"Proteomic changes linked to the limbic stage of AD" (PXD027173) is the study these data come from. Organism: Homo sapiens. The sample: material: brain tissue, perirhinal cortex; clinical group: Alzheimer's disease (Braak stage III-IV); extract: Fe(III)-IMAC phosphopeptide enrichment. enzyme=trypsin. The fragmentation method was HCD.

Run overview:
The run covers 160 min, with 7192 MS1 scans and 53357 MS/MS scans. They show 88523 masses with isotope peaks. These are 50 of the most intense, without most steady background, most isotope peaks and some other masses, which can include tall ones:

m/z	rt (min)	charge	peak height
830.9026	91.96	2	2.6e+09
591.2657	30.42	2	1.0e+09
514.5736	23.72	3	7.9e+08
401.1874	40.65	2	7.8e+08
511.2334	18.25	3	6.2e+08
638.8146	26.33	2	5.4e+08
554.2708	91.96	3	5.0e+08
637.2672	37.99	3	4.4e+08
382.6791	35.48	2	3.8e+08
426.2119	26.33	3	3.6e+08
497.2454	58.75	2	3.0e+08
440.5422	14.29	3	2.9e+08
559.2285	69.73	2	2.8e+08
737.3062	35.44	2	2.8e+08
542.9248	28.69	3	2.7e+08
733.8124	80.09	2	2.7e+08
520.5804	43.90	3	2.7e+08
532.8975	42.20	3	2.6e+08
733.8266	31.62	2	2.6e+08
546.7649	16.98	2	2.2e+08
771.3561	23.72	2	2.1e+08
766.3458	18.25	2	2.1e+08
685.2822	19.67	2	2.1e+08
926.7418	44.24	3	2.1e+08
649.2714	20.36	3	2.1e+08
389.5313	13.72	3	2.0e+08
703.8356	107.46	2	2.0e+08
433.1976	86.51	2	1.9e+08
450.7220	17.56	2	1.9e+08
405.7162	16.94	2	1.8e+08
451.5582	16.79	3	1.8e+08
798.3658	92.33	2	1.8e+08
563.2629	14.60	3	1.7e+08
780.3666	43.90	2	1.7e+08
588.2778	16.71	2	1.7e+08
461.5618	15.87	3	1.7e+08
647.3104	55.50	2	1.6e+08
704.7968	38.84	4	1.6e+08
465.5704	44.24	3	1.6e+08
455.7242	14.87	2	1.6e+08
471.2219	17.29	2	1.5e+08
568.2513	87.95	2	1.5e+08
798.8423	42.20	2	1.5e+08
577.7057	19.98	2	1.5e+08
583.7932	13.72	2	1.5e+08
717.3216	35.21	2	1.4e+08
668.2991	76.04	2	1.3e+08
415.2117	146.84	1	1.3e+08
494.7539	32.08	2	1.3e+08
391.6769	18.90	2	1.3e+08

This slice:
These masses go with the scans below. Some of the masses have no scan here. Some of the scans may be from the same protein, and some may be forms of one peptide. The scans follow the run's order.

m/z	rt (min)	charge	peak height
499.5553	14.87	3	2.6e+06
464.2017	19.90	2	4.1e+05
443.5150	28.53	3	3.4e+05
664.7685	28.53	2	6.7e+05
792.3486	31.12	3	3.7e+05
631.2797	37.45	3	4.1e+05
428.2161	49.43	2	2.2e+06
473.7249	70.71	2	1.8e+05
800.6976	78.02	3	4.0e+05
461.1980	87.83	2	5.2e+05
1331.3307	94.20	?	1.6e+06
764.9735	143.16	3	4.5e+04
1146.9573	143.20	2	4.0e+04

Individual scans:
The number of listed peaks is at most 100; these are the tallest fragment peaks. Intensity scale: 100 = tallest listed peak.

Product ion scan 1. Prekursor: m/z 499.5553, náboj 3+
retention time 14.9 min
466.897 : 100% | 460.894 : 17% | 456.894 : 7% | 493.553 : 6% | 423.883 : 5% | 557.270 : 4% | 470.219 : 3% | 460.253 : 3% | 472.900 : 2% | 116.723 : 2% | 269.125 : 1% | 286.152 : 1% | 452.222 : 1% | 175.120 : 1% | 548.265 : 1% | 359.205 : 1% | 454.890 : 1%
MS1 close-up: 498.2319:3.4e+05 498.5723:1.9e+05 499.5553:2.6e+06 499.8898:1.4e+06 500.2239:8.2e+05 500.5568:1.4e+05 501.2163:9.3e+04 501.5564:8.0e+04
Identified fragments: {"175.120": "y(1)", "359.205": "y(3)", "460.253": "y(4)", "286.152": "b(2)", "557.270": "y(5)-18", "269.125": "b(2)-17", "452.222": "b(4)-98", "470.219": "b(8)-98^2", "466.897": "prec-98^3", "493.553": "prec-18^3"}
Sequence: ERPS(+79.97)SREDTPSR - weak; alternatively ERPSS(+79.97)REDTPSR - very weak
Source protein: Tight junction protein 2 (TJP2, Q9UDY2)

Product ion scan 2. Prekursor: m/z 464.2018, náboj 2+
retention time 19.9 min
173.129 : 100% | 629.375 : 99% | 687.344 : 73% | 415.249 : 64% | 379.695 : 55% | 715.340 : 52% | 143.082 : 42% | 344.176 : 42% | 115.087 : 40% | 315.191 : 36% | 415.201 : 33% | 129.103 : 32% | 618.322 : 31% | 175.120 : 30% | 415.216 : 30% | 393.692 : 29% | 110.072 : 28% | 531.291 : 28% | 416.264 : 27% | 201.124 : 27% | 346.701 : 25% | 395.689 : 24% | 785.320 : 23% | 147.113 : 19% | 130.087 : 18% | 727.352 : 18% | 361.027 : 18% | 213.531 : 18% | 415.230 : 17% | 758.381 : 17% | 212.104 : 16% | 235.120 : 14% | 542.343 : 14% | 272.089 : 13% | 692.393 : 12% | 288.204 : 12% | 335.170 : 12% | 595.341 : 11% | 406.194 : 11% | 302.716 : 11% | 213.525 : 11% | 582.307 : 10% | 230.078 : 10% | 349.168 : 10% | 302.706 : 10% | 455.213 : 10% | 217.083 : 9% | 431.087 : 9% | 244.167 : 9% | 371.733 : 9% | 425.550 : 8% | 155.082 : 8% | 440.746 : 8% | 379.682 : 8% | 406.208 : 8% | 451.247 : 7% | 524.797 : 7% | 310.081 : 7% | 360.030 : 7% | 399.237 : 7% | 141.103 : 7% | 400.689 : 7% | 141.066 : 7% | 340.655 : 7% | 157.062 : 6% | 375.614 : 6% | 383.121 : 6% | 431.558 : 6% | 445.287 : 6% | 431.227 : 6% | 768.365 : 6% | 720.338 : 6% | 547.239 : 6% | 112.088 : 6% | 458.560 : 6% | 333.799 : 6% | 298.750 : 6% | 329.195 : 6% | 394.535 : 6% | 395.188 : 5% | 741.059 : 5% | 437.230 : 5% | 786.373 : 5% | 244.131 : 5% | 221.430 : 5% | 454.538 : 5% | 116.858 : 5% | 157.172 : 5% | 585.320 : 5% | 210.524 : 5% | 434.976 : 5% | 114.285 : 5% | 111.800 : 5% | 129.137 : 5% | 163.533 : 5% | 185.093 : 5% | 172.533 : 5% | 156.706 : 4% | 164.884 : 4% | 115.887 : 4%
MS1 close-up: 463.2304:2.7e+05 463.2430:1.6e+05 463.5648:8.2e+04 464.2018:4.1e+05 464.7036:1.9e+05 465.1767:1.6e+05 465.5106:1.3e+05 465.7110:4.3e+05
Identified fragments: {"175.120": "y(1)", "288.204": "y(2)", "416.264": "y(3)", "531.291": "y(4)", "618.322": "y(5)", "785.320": "y(6)", "143.082": "b(2)", "310.081": "b(3)", "399.237": "y(3)-17", "687.344": "y(6)-98", "344.176": "y(6)-98^2", "758.381": "y(7)-98", "379.695": "y(7)-98^2", "212.104": "b(3)-98", "115.087": "a(2)", "415.216": "prec-98^2", "112.088": "immonium R-17"}
Sequence: AAS(+79.97)SDQLR - very strong
Source protein: Tight junction protein 2 (TJP2, Q9UDY2)

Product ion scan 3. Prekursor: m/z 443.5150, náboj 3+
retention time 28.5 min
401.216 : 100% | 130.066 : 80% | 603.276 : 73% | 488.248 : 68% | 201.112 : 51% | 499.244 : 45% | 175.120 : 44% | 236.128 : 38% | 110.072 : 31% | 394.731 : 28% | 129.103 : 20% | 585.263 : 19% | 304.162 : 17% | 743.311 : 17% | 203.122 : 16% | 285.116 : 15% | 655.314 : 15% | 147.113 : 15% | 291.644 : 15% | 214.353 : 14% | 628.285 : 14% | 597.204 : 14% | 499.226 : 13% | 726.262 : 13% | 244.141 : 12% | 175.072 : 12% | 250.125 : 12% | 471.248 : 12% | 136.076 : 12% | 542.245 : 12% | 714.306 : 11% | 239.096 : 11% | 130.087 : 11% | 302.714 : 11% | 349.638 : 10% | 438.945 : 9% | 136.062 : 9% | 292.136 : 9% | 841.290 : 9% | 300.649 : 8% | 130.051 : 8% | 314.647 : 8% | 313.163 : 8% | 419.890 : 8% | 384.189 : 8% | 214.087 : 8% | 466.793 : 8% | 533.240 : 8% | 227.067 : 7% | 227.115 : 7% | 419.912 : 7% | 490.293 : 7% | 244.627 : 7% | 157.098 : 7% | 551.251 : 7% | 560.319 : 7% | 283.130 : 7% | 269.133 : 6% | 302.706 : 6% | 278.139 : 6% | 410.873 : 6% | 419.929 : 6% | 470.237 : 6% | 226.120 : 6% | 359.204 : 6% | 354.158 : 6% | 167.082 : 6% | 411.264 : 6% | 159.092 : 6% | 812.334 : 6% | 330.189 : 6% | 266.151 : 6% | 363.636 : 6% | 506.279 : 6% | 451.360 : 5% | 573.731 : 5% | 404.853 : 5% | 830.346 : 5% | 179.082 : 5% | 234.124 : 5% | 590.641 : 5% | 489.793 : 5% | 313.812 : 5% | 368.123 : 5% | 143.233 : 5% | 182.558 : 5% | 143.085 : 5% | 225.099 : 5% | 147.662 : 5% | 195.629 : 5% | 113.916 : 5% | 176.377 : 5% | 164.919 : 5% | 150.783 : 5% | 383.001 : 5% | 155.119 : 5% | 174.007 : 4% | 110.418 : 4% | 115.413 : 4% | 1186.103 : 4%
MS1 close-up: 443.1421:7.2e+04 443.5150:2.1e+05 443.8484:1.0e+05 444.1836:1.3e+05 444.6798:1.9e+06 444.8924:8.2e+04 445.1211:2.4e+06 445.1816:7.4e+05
Identified fragments: {"175.120": "y(1)", "304.162": "y(2)", "401.216": "y(3)", "201.112": "y(3)^2", "488.248": "y(4)", "244.627": "y(4)^2", "603.276": "y(5)", "244.141": "b(2)", "726.262": "b(5)", "363.636": "b(5)^2", "841.290": "b(6)", "384.189": "y(3)-17", "470.237": "y(4)-18", "585.263": "y(5)-18", "714.306": "y(6)-18", "227.115": "b(2)-17", "313.163": "b(3)-98", "499.244": "b(4)-98", "250.125": "b(4)-98^2", "628.285": "b(5)-98", "314.647": "b(5)-98^2", "743.311": "b(6)-98", "830.346": "b(7)-98", "159.092": "immonium W"}
Sequence: SRS(+79.97)WEDSPER - very strong
Source protein: Tight junction protein 2 (TJP2, Q9UDY2)

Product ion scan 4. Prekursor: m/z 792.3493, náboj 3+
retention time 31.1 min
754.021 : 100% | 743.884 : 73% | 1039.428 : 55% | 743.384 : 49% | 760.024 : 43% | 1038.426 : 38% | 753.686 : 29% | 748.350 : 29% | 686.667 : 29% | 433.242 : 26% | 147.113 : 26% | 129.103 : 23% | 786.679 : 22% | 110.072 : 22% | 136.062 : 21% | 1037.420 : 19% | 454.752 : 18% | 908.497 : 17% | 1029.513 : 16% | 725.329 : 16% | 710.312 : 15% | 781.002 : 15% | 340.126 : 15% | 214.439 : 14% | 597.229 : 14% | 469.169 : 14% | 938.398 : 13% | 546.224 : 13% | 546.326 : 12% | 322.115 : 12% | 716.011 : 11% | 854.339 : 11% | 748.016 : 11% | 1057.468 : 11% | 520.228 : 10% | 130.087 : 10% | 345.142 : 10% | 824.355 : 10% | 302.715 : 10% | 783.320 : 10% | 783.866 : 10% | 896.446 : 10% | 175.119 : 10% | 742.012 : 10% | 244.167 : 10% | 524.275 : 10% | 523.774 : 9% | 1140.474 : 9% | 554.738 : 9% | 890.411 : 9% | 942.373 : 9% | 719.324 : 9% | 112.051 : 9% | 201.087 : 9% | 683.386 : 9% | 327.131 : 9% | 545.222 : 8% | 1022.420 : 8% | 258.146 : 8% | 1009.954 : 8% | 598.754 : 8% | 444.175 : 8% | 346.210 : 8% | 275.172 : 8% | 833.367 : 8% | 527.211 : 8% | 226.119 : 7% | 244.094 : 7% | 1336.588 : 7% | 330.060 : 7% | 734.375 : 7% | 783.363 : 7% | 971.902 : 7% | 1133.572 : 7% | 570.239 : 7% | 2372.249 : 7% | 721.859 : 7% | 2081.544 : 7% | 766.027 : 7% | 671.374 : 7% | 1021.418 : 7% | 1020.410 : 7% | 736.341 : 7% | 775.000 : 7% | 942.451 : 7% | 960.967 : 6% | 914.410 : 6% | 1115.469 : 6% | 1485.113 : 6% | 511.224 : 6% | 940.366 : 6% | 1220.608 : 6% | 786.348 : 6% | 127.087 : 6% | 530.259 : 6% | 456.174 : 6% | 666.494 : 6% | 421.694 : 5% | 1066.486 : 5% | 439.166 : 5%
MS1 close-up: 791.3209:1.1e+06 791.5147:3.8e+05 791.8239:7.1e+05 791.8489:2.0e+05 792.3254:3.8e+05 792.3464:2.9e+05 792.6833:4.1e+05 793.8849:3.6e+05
Identified fragments: {"147.113": "y(1)", "275.172": "y(2)", "346.210": "y(3)", "433.242": "y(4)", "546.326": "y(5)", "683.386": "y(6)", "908.497": "y(8)", "454.752": "y(8)^2", "1336.588": "y(12)", "719.324": "y(13)^2", "833.367": "y(15)^2", "340.126": "b(3)", "469.169": "b(4)", "597.229": "b(5)", "710.312": "b(6)", "824.355": "b(7)", "938.398": "b(8)", "520.228": "b(9)^2", "971.902": "b(17)^2", "129.103": "y(1)-18", "130.087": "y(1)-17", "258.146": "y(2)-17", "1009.954": "y(18)-17^2", "322.115": "b(3)-18", "1022.420": "b(9)-17", "511.224": "b(9)-18^2", "554.738": "b(10)-18^2", "786.348": "prec-18^3", "786.679": "prec-17^3", "110.072": "immonium H"}
Sequence: DSHEQLNNTSSSS(+79.97)PQHLSAQK - weak; alternatively DSHEQLNNTS(+79.97)SSSPQHLSAQK - very weak; alternatively DSHEQLNNTSSS(+79.97)SPQHLSAQK - very weak; alternatively DSHEQLNNTSS(+79.97)SSPQHLSAQK - very weak
Source protein: Potassium voltage-gated channel subfamily B member 2 (KCNB2, Q92953)

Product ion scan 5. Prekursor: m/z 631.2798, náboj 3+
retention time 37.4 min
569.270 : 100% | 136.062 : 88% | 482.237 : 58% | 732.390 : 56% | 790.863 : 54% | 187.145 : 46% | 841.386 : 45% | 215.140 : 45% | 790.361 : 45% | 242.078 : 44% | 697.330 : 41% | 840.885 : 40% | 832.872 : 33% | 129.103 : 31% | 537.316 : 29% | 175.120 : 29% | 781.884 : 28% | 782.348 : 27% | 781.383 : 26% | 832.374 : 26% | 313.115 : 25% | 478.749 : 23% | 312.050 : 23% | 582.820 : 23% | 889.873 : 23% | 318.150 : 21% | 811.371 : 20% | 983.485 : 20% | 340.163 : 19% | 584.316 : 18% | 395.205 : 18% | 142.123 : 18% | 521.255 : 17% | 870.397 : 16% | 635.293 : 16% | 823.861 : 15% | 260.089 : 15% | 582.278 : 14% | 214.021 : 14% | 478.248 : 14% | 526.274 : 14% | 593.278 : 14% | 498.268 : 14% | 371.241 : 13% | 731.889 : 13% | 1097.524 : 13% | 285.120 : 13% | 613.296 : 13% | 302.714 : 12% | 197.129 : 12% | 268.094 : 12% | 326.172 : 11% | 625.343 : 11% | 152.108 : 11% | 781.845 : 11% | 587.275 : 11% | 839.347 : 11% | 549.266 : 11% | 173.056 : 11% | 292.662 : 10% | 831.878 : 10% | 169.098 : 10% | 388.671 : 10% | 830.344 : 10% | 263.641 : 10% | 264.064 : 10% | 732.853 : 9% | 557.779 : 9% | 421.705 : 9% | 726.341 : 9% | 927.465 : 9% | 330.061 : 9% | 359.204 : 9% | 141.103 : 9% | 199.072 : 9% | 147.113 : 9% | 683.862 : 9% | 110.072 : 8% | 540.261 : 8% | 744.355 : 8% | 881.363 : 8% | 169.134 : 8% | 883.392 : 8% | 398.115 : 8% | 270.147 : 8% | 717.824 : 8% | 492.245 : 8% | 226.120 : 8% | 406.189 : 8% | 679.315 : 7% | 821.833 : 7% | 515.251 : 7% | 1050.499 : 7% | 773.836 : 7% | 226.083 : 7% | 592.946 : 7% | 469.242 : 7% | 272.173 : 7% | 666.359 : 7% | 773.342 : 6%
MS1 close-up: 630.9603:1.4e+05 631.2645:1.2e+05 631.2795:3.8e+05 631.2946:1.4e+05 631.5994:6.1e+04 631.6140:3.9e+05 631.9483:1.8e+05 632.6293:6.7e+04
Identified fragments: {"175.120": "y(1)", "395.205": "y(3)", "482.237": "y(4)", "569.270": "y(5)", "697.330": "y(6)", "811.371": "y(7)", "406.189": "y(7)^2", "839.347": "y(14)^2", "889.873": "y(15)^2", "215.140": "b(2)", "744.355": "b(6)", "679.315": "y(6)-18", "340.163": "y(6)-18^2", "1050.499": "y(10)-98", "790.361": "y(14)-98^2", "830.344": "y(14)-18^2", "840.885": "y(15)-98^2", "881.363": "y(15)-17^2", "197.129": "b(2)-18", "326.172": "b(3)-18", "726.341": "b(6)-18", "870.397": "b(8)-98", "983.485": "b(9)-98", "492.245": "b(9)-98^2", "1097.524": "b(10)-98", "549.266": "b(10)-98^2", "613.296": "b(11)-98^2", "187.145": "a(2)", "790.863": "y(14)-98^2 13C", "841.386": "y(15)-98^2 13C"}
Sequence: LTEERDGS(+79.97)LNQSSGYR - very strong
Source protein: Tyrosine-protein kinase Fyn (FYN, P06241)

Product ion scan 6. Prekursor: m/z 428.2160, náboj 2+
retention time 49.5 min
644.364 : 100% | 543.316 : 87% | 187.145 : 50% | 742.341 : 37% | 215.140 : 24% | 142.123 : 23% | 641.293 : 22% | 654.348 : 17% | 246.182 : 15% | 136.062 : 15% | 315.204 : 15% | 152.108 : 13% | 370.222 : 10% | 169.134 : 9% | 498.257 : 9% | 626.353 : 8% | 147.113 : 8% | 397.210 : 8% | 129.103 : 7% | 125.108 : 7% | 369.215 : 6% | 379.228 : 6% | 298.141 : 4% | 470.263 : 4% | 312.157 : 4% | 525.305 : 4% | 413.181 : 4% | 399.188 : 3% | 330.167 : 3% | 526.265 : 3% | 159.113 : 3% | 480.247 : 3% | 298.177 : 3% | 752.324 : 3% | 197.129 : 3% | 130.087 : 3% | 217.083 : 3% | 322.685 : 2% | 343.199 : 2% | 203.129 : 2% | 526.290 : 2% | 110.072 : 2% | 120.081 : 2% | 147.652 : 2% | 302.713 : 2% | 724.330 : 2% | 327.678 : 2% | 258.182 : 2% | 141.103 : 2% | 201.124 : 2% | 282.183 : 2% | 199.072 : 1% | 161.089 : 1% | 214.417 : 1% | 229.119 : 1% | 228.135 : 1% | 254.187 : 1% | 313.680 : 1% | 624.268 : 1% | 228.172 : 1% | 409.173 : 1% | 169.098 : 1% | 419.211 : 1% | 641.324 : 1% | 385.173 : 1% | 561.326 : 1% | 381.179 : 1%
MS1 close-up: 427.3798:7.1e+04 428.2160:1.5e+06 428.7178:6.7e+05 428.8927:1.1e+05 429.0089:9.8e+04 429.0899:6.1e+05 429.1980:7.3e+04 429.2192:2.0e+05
Identified fragments: {"147.113": "y(1)", "246.182": "y(2)", "413.181": "y(3)", "526.265": "y(4)", "641.293": "y(5)", "742.341": "y(6)", "215.140": "b(2)", "330.167": "b(3)", "129.103": "y(1)-18", "130.087": "y(1)-17", "228.172": "y(2)-18", "315.204": "y(3)-98", "543.316": "y(5)-98", "624.268": "y(5)-17", "644.364": "y(6)-98", "724.330": "y(6)-18", "322.685": "y(6)-98^2", "197.129": "b(2)-18", "312.157": "b(3)-18", "187.145": "a(2)", "379.228": "prec-98^2", "419.211": "prec-18^2", "199.072": "TD-18 internal", "201.124": "DL-28 internal", "217.083": "TD internal", "229.119": "DL internal"}
Sequence: LTDLS(+79.97)VK - very strong
Source protein: Tyrosine-protein kinase Fyn (FYN, P06241)

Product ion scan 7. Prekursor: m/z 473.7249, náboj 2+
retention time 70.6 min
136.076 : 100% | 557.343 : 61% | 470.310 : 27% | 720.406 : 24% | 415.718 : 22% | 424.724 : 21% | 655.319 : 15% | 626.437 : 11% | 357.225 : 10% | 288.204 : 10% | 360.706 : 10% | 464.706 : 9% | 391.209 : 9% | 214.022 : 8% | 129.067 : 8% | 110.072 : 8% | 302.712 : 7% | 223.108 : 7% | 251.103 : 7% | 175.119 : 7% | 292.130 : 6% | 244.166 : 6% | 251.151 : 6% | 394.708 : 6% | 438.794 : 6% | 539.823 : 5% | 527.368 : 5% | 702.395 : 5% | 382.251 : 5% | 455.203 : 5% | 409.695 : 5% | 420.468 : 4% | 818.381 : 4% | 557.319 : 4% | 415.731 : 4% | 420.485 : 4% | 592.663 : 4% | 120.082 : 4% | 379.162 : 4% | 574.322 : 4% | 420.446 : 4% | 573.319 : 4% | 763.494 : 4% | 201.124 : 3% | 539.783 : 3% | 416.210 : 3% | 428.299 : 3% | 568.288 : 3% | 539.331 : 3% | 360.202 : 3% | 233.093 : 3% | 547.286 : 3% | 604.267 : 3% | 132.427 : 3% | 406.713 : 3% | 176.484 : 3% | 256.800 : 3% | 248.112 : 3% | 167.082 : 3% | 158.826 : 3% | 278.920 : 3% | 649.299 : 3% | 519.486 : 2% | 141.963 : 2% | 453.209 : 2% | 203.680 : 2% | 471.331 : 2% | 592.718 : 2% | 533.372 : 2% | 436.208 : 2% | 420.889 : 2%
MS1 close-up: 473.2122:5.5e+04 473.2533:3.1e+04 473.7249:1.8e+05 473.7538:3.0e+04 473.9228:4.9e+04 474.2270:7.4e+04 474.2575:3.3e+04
Identified fragments: {"175.119": "y(1)", "288.204": "y(2)", "455.203": "y(3)", "568.288": "y(4)", "655.319": "y(5)", "818.381": "y(6)", "409.695": "y(6)^2", "129.067": "b(2)", "292.130": "b(3)", "379.162": "b(4)", "357.225": "y(3)-98", "470.310": "y(4)-98", "557.343": "y(5)-98", "720.406": "y(6)-98", "360.706": "y(6)-98^2", "436.208": "y(7)-18^2", "201.124": "SL internal", "223.108": "YS-28 internal", "233.093": "YS-18 internal", "251.103": "YS internal", "136.076": "immonium Y"}
Sequence: GAYSLS(+79.97)IR - very strong
Source protein: Tyrosine-protein kinase Fyn (FYN, P06241) (or a close relative)

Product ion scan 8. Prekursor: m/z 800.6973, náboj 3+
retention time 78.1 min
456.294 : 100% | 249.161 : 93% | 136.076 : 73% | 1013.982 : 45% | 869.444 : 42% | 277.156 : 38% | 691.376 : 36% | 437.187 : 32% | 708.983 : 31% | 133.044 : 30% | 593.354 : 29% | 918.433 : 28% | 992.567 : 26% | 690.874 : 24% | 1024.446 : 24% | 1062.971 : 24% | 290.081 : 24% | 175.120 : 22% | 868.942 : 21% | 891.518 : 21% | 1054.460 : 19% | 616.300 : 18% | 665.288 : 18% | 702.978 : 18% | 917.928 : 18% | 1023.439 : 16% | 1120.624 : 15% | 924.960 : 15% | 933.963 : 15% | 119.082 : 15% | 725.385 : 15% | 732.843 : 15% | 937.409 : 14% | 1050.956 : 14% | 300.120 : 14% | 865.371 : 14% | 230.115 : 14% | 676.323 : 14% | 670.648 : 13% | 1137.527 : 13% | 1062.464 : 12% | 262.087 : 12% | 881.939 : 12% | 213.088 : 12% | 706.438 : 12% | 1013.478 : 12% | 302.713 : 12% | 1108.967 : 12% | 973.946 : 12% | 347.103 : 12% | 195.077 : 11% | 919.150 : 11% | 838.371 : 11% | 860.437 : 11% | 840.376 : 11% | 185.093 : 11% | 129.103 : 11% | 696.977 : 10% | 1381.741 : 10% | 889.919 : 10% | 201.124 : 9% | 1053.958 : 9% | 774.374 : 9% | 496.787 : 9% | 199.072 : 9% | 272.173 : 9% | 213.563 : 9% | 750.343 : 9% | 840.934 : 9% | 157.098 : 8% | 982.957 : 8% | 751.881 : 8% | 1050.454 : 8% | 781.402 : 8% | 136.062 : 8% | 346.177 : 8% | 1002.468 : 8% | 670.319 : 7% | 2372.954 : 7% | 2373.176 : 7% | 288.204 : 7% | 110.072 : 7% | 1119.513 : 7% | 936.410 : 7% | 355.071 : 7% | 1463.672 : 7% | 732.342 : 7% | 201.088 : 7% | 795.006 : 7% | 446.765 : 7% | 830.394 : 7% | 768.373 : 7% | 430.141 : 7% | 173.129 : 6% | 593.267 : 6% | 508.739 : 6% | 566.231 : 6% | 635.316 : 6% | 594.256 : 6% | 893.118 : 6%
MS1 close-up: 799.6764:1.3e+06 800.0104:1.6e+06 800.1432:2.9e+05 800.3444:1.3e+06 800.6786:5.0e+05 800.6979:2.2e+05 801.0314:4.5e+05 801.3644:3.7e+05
Identified fragments: {"175.120": "y(1)", "288.204": "y(2)", "456.294": "y(4)", "593.354": "y(5)", "706.438": "y(6)", "891.518": "y(8)", "992.567": "y(9)", "496.787": "y(9)^2", "1120.624": "y(10)", "690.874": "y(12)^2", "774.374": "y(13)^2", "917.928": "y(16)^2", "1062.464": "y(18)^2", "277.156": "b(2)", "437.187": "b(3)", "566.231": "b(4)", "725.385": "y(13)-98^2", "868.942": "y(16)-98^2", "973.946": "y(17)-17^2", "1013.478": "y(18)-98^2", "1053.958": "y(18)-17^2", "249.161": "a(2)", "347.103": "C(+57.02)EG internal", "110.072": "immonium H", "133.044": "immonium C(cam)", "136.076": "immonium Y", "691.376": "y(12)^2 13C", "869.444": "y(16)-98^2 13C", "918.433": "y(16)^2 13C", "1054.460": "y(18)-17^2 13C", "1062.971": "y(18)^2 13C"}
Sequence: YLC(+57.02)EGTES(+79.97)PYQTGQLHPAIR - very strong
Source protein: Receptor-type tyrosine-protein phosphatase kappa (PTPRK, Q15262)

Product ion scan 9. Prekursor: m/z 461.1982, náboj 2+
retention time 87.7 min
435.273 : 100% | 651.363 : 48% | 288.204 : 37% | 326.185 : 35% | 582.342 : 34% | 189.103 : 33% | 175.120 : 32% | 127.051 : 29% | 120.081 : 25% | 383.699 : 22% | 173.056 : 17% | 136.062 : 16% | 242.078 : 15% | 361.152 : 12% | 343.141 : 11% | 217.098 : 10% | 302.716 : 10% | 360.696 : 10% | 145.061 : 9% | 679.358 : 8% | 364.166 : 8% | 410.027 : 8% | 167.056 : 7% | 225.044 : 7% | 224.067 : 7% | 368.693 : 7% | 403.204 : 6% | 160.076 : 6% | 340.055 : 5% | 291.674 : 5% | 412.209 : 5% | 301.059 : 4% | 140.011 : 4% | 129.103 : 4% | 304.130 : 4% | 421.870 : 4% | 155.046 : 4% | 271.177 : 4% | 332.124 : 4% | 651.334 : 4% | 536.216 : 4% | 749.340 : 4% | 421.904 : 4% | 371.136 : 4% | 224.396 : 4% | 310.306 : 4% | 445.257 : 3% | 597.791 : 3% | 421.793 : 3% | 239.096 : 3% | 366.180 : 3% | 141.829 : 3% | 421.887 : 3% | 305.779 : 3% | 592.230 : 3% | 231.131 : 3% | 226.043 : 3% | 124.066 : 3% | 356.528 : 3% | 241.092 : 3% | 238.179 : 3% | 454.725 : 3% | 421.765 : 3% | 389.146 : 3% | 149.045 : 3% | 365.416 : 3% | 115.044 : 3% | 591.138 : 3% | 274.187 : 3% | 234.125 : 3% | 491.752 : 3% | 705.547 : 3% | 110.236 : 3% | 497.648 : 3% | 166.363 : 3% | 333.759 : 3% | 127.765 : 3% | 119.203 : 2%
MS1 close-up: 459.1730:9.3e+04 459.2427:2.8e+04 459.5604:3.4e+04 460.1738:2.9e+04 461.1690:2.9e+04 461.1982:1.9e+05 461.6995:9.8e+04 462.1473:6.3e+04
Identified fragments: {"175.120": "y(1)", "288.204": "y(2)", "435.273": "y(3)", "582.342": "y(4)", "291.674": "y(4)^2", "749.340": "y(5)", "173.056": "b(2)", "340.055": "b(3)", "271.177": "y(2)-17", "651.363": "y(5)-98", "326.185": "y(5)-98^2", "383.699": "y(6)-98^2", "155.046": "b(2)-18", "242.078": "b(3)-98", "389.146": "b(4)-98", "536.216": "b(5)-98", "145.061": "a(2)", "412.209": "prec-98^2", "120.081": "immonium F"}
Sequence: GDS(+79.97)FFIR - very strong
Source protein: Tight junction protein 2 (TJP2, Q9UDY2)

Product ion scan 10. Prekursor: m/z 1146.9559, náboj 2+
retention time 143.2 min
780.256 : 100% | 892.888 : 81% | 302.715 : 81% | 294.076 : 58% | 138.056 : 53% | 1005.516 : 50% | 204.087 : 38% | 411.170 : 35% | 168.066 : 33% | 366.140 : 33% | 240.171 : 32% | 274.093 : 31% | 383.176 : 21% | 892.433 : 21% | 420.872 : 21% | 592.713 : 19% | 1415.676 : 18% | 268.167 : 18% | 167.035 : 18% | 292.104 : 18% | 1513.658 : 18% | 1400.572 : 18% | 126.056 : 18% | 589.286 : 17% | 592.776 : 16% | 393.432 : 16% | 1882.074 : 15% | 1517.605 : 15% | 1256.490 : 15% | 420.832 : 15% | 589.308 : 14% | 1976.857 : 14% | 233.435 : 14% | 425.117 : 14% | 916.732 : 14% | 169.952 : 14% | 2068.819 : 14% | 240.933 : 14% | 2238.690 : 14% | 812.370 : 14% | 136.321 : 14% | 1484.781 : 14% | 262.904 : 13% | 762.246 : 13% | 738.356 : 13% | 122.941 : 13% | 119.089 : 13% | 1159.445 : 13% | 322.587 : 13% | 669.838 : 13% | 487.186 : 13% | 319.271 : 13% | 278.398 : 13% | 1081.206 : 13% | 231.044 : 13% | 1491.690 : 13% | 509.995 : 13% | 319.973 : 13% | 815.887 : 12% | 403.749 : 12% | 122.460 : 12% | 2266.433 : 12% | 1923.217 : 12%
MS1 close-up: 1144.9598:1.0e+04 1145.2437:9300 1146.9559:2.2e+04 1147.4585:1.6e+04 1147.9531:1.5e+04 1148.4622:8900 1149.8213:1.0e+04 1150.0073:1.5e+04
Identified fragments: {"294.076": "y(2)", "425.117": "y(3)", "780.256": "y(6)", "1159.445": "y(9)", "1256.490": "y(10)", "1517.605": "y(12)", "892.888": "y(15)^2", "1400.572": "b(12)", "1513.658": "b(13)", "762.246": "y(6)-18", "411.170": "b(4)-98", "1415.676": "b(13)-98", "268.167": "PGI internal", "487.186": "PEEM internal"}
Sequence: (-17.03)-QMS(+79.97)VPGIFNPHEIPEEMC(+57.02)D - strong
Source protein: Exportin-1 (XPO1, O14980)

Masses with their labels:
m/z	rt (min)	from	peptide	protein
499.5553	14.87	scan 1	ERPS(+79.97)SREDTPSR (site uncertain)	TJP2
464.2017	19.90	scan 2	AAS(+79.97)SDQLR	TJP2
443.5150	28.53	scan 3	SRS(+79.97)WEDSPER	TJP2
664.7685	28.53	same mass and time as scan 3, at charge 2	SRS(+79.97)WEDSPER	TJP2
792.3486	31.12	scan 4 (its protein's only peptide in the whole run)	DSHEQLNNTSSSS(+79.97)PQHLSAQK (site uncertain)	KCNB2 (rests on one peptide)
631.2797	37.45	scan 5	LTEERDGS(+79.97)LNQSSGYR	FYN
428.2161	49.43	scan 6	LTDLS(+79.97)VK	FYN
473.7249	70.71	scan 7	GAYSLS(+79.97)IR	FYN (or a close relative)
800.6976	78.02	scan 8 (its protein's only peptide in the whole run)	YLC(+57.02)EGTES(+79.97)PYQTGQLHPAIR	PTPRK (rests on one peptide)
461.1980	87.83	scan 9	GDS(+79.97)FFIR	TJP2
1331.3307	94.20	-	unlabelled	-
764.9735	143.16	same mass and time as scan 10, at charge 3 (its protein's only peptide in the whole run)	(-17.03)-QMS(+79.97)VPGIFNPHEIPEEMC(+57.02)D	XPO1 (rests on one peptide)
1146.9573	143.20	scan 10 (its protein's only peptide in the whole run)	(-17.03)-QMS(+79.97)VPGIFNPHEIPEEMC(+57.02)D	XPO1 (rests on one peptide)

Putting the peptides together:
- Scans 1, 2, 3 and 9: 4 peptides of Tight junction protein 2 (TJP2, Q9UDY2). These scans cover residues 168-177, 437-448, 604-610 and 976-983 of its 1190 residues.
- Scans 5, 6 and 7: 3 peptides of Tyrosine-protein kinase Fyn (FYN, P06241). These scans cover residues 14-29, 183-190 and 253-259 of its 537 residues. 1 of the peptides could also come from a close relative.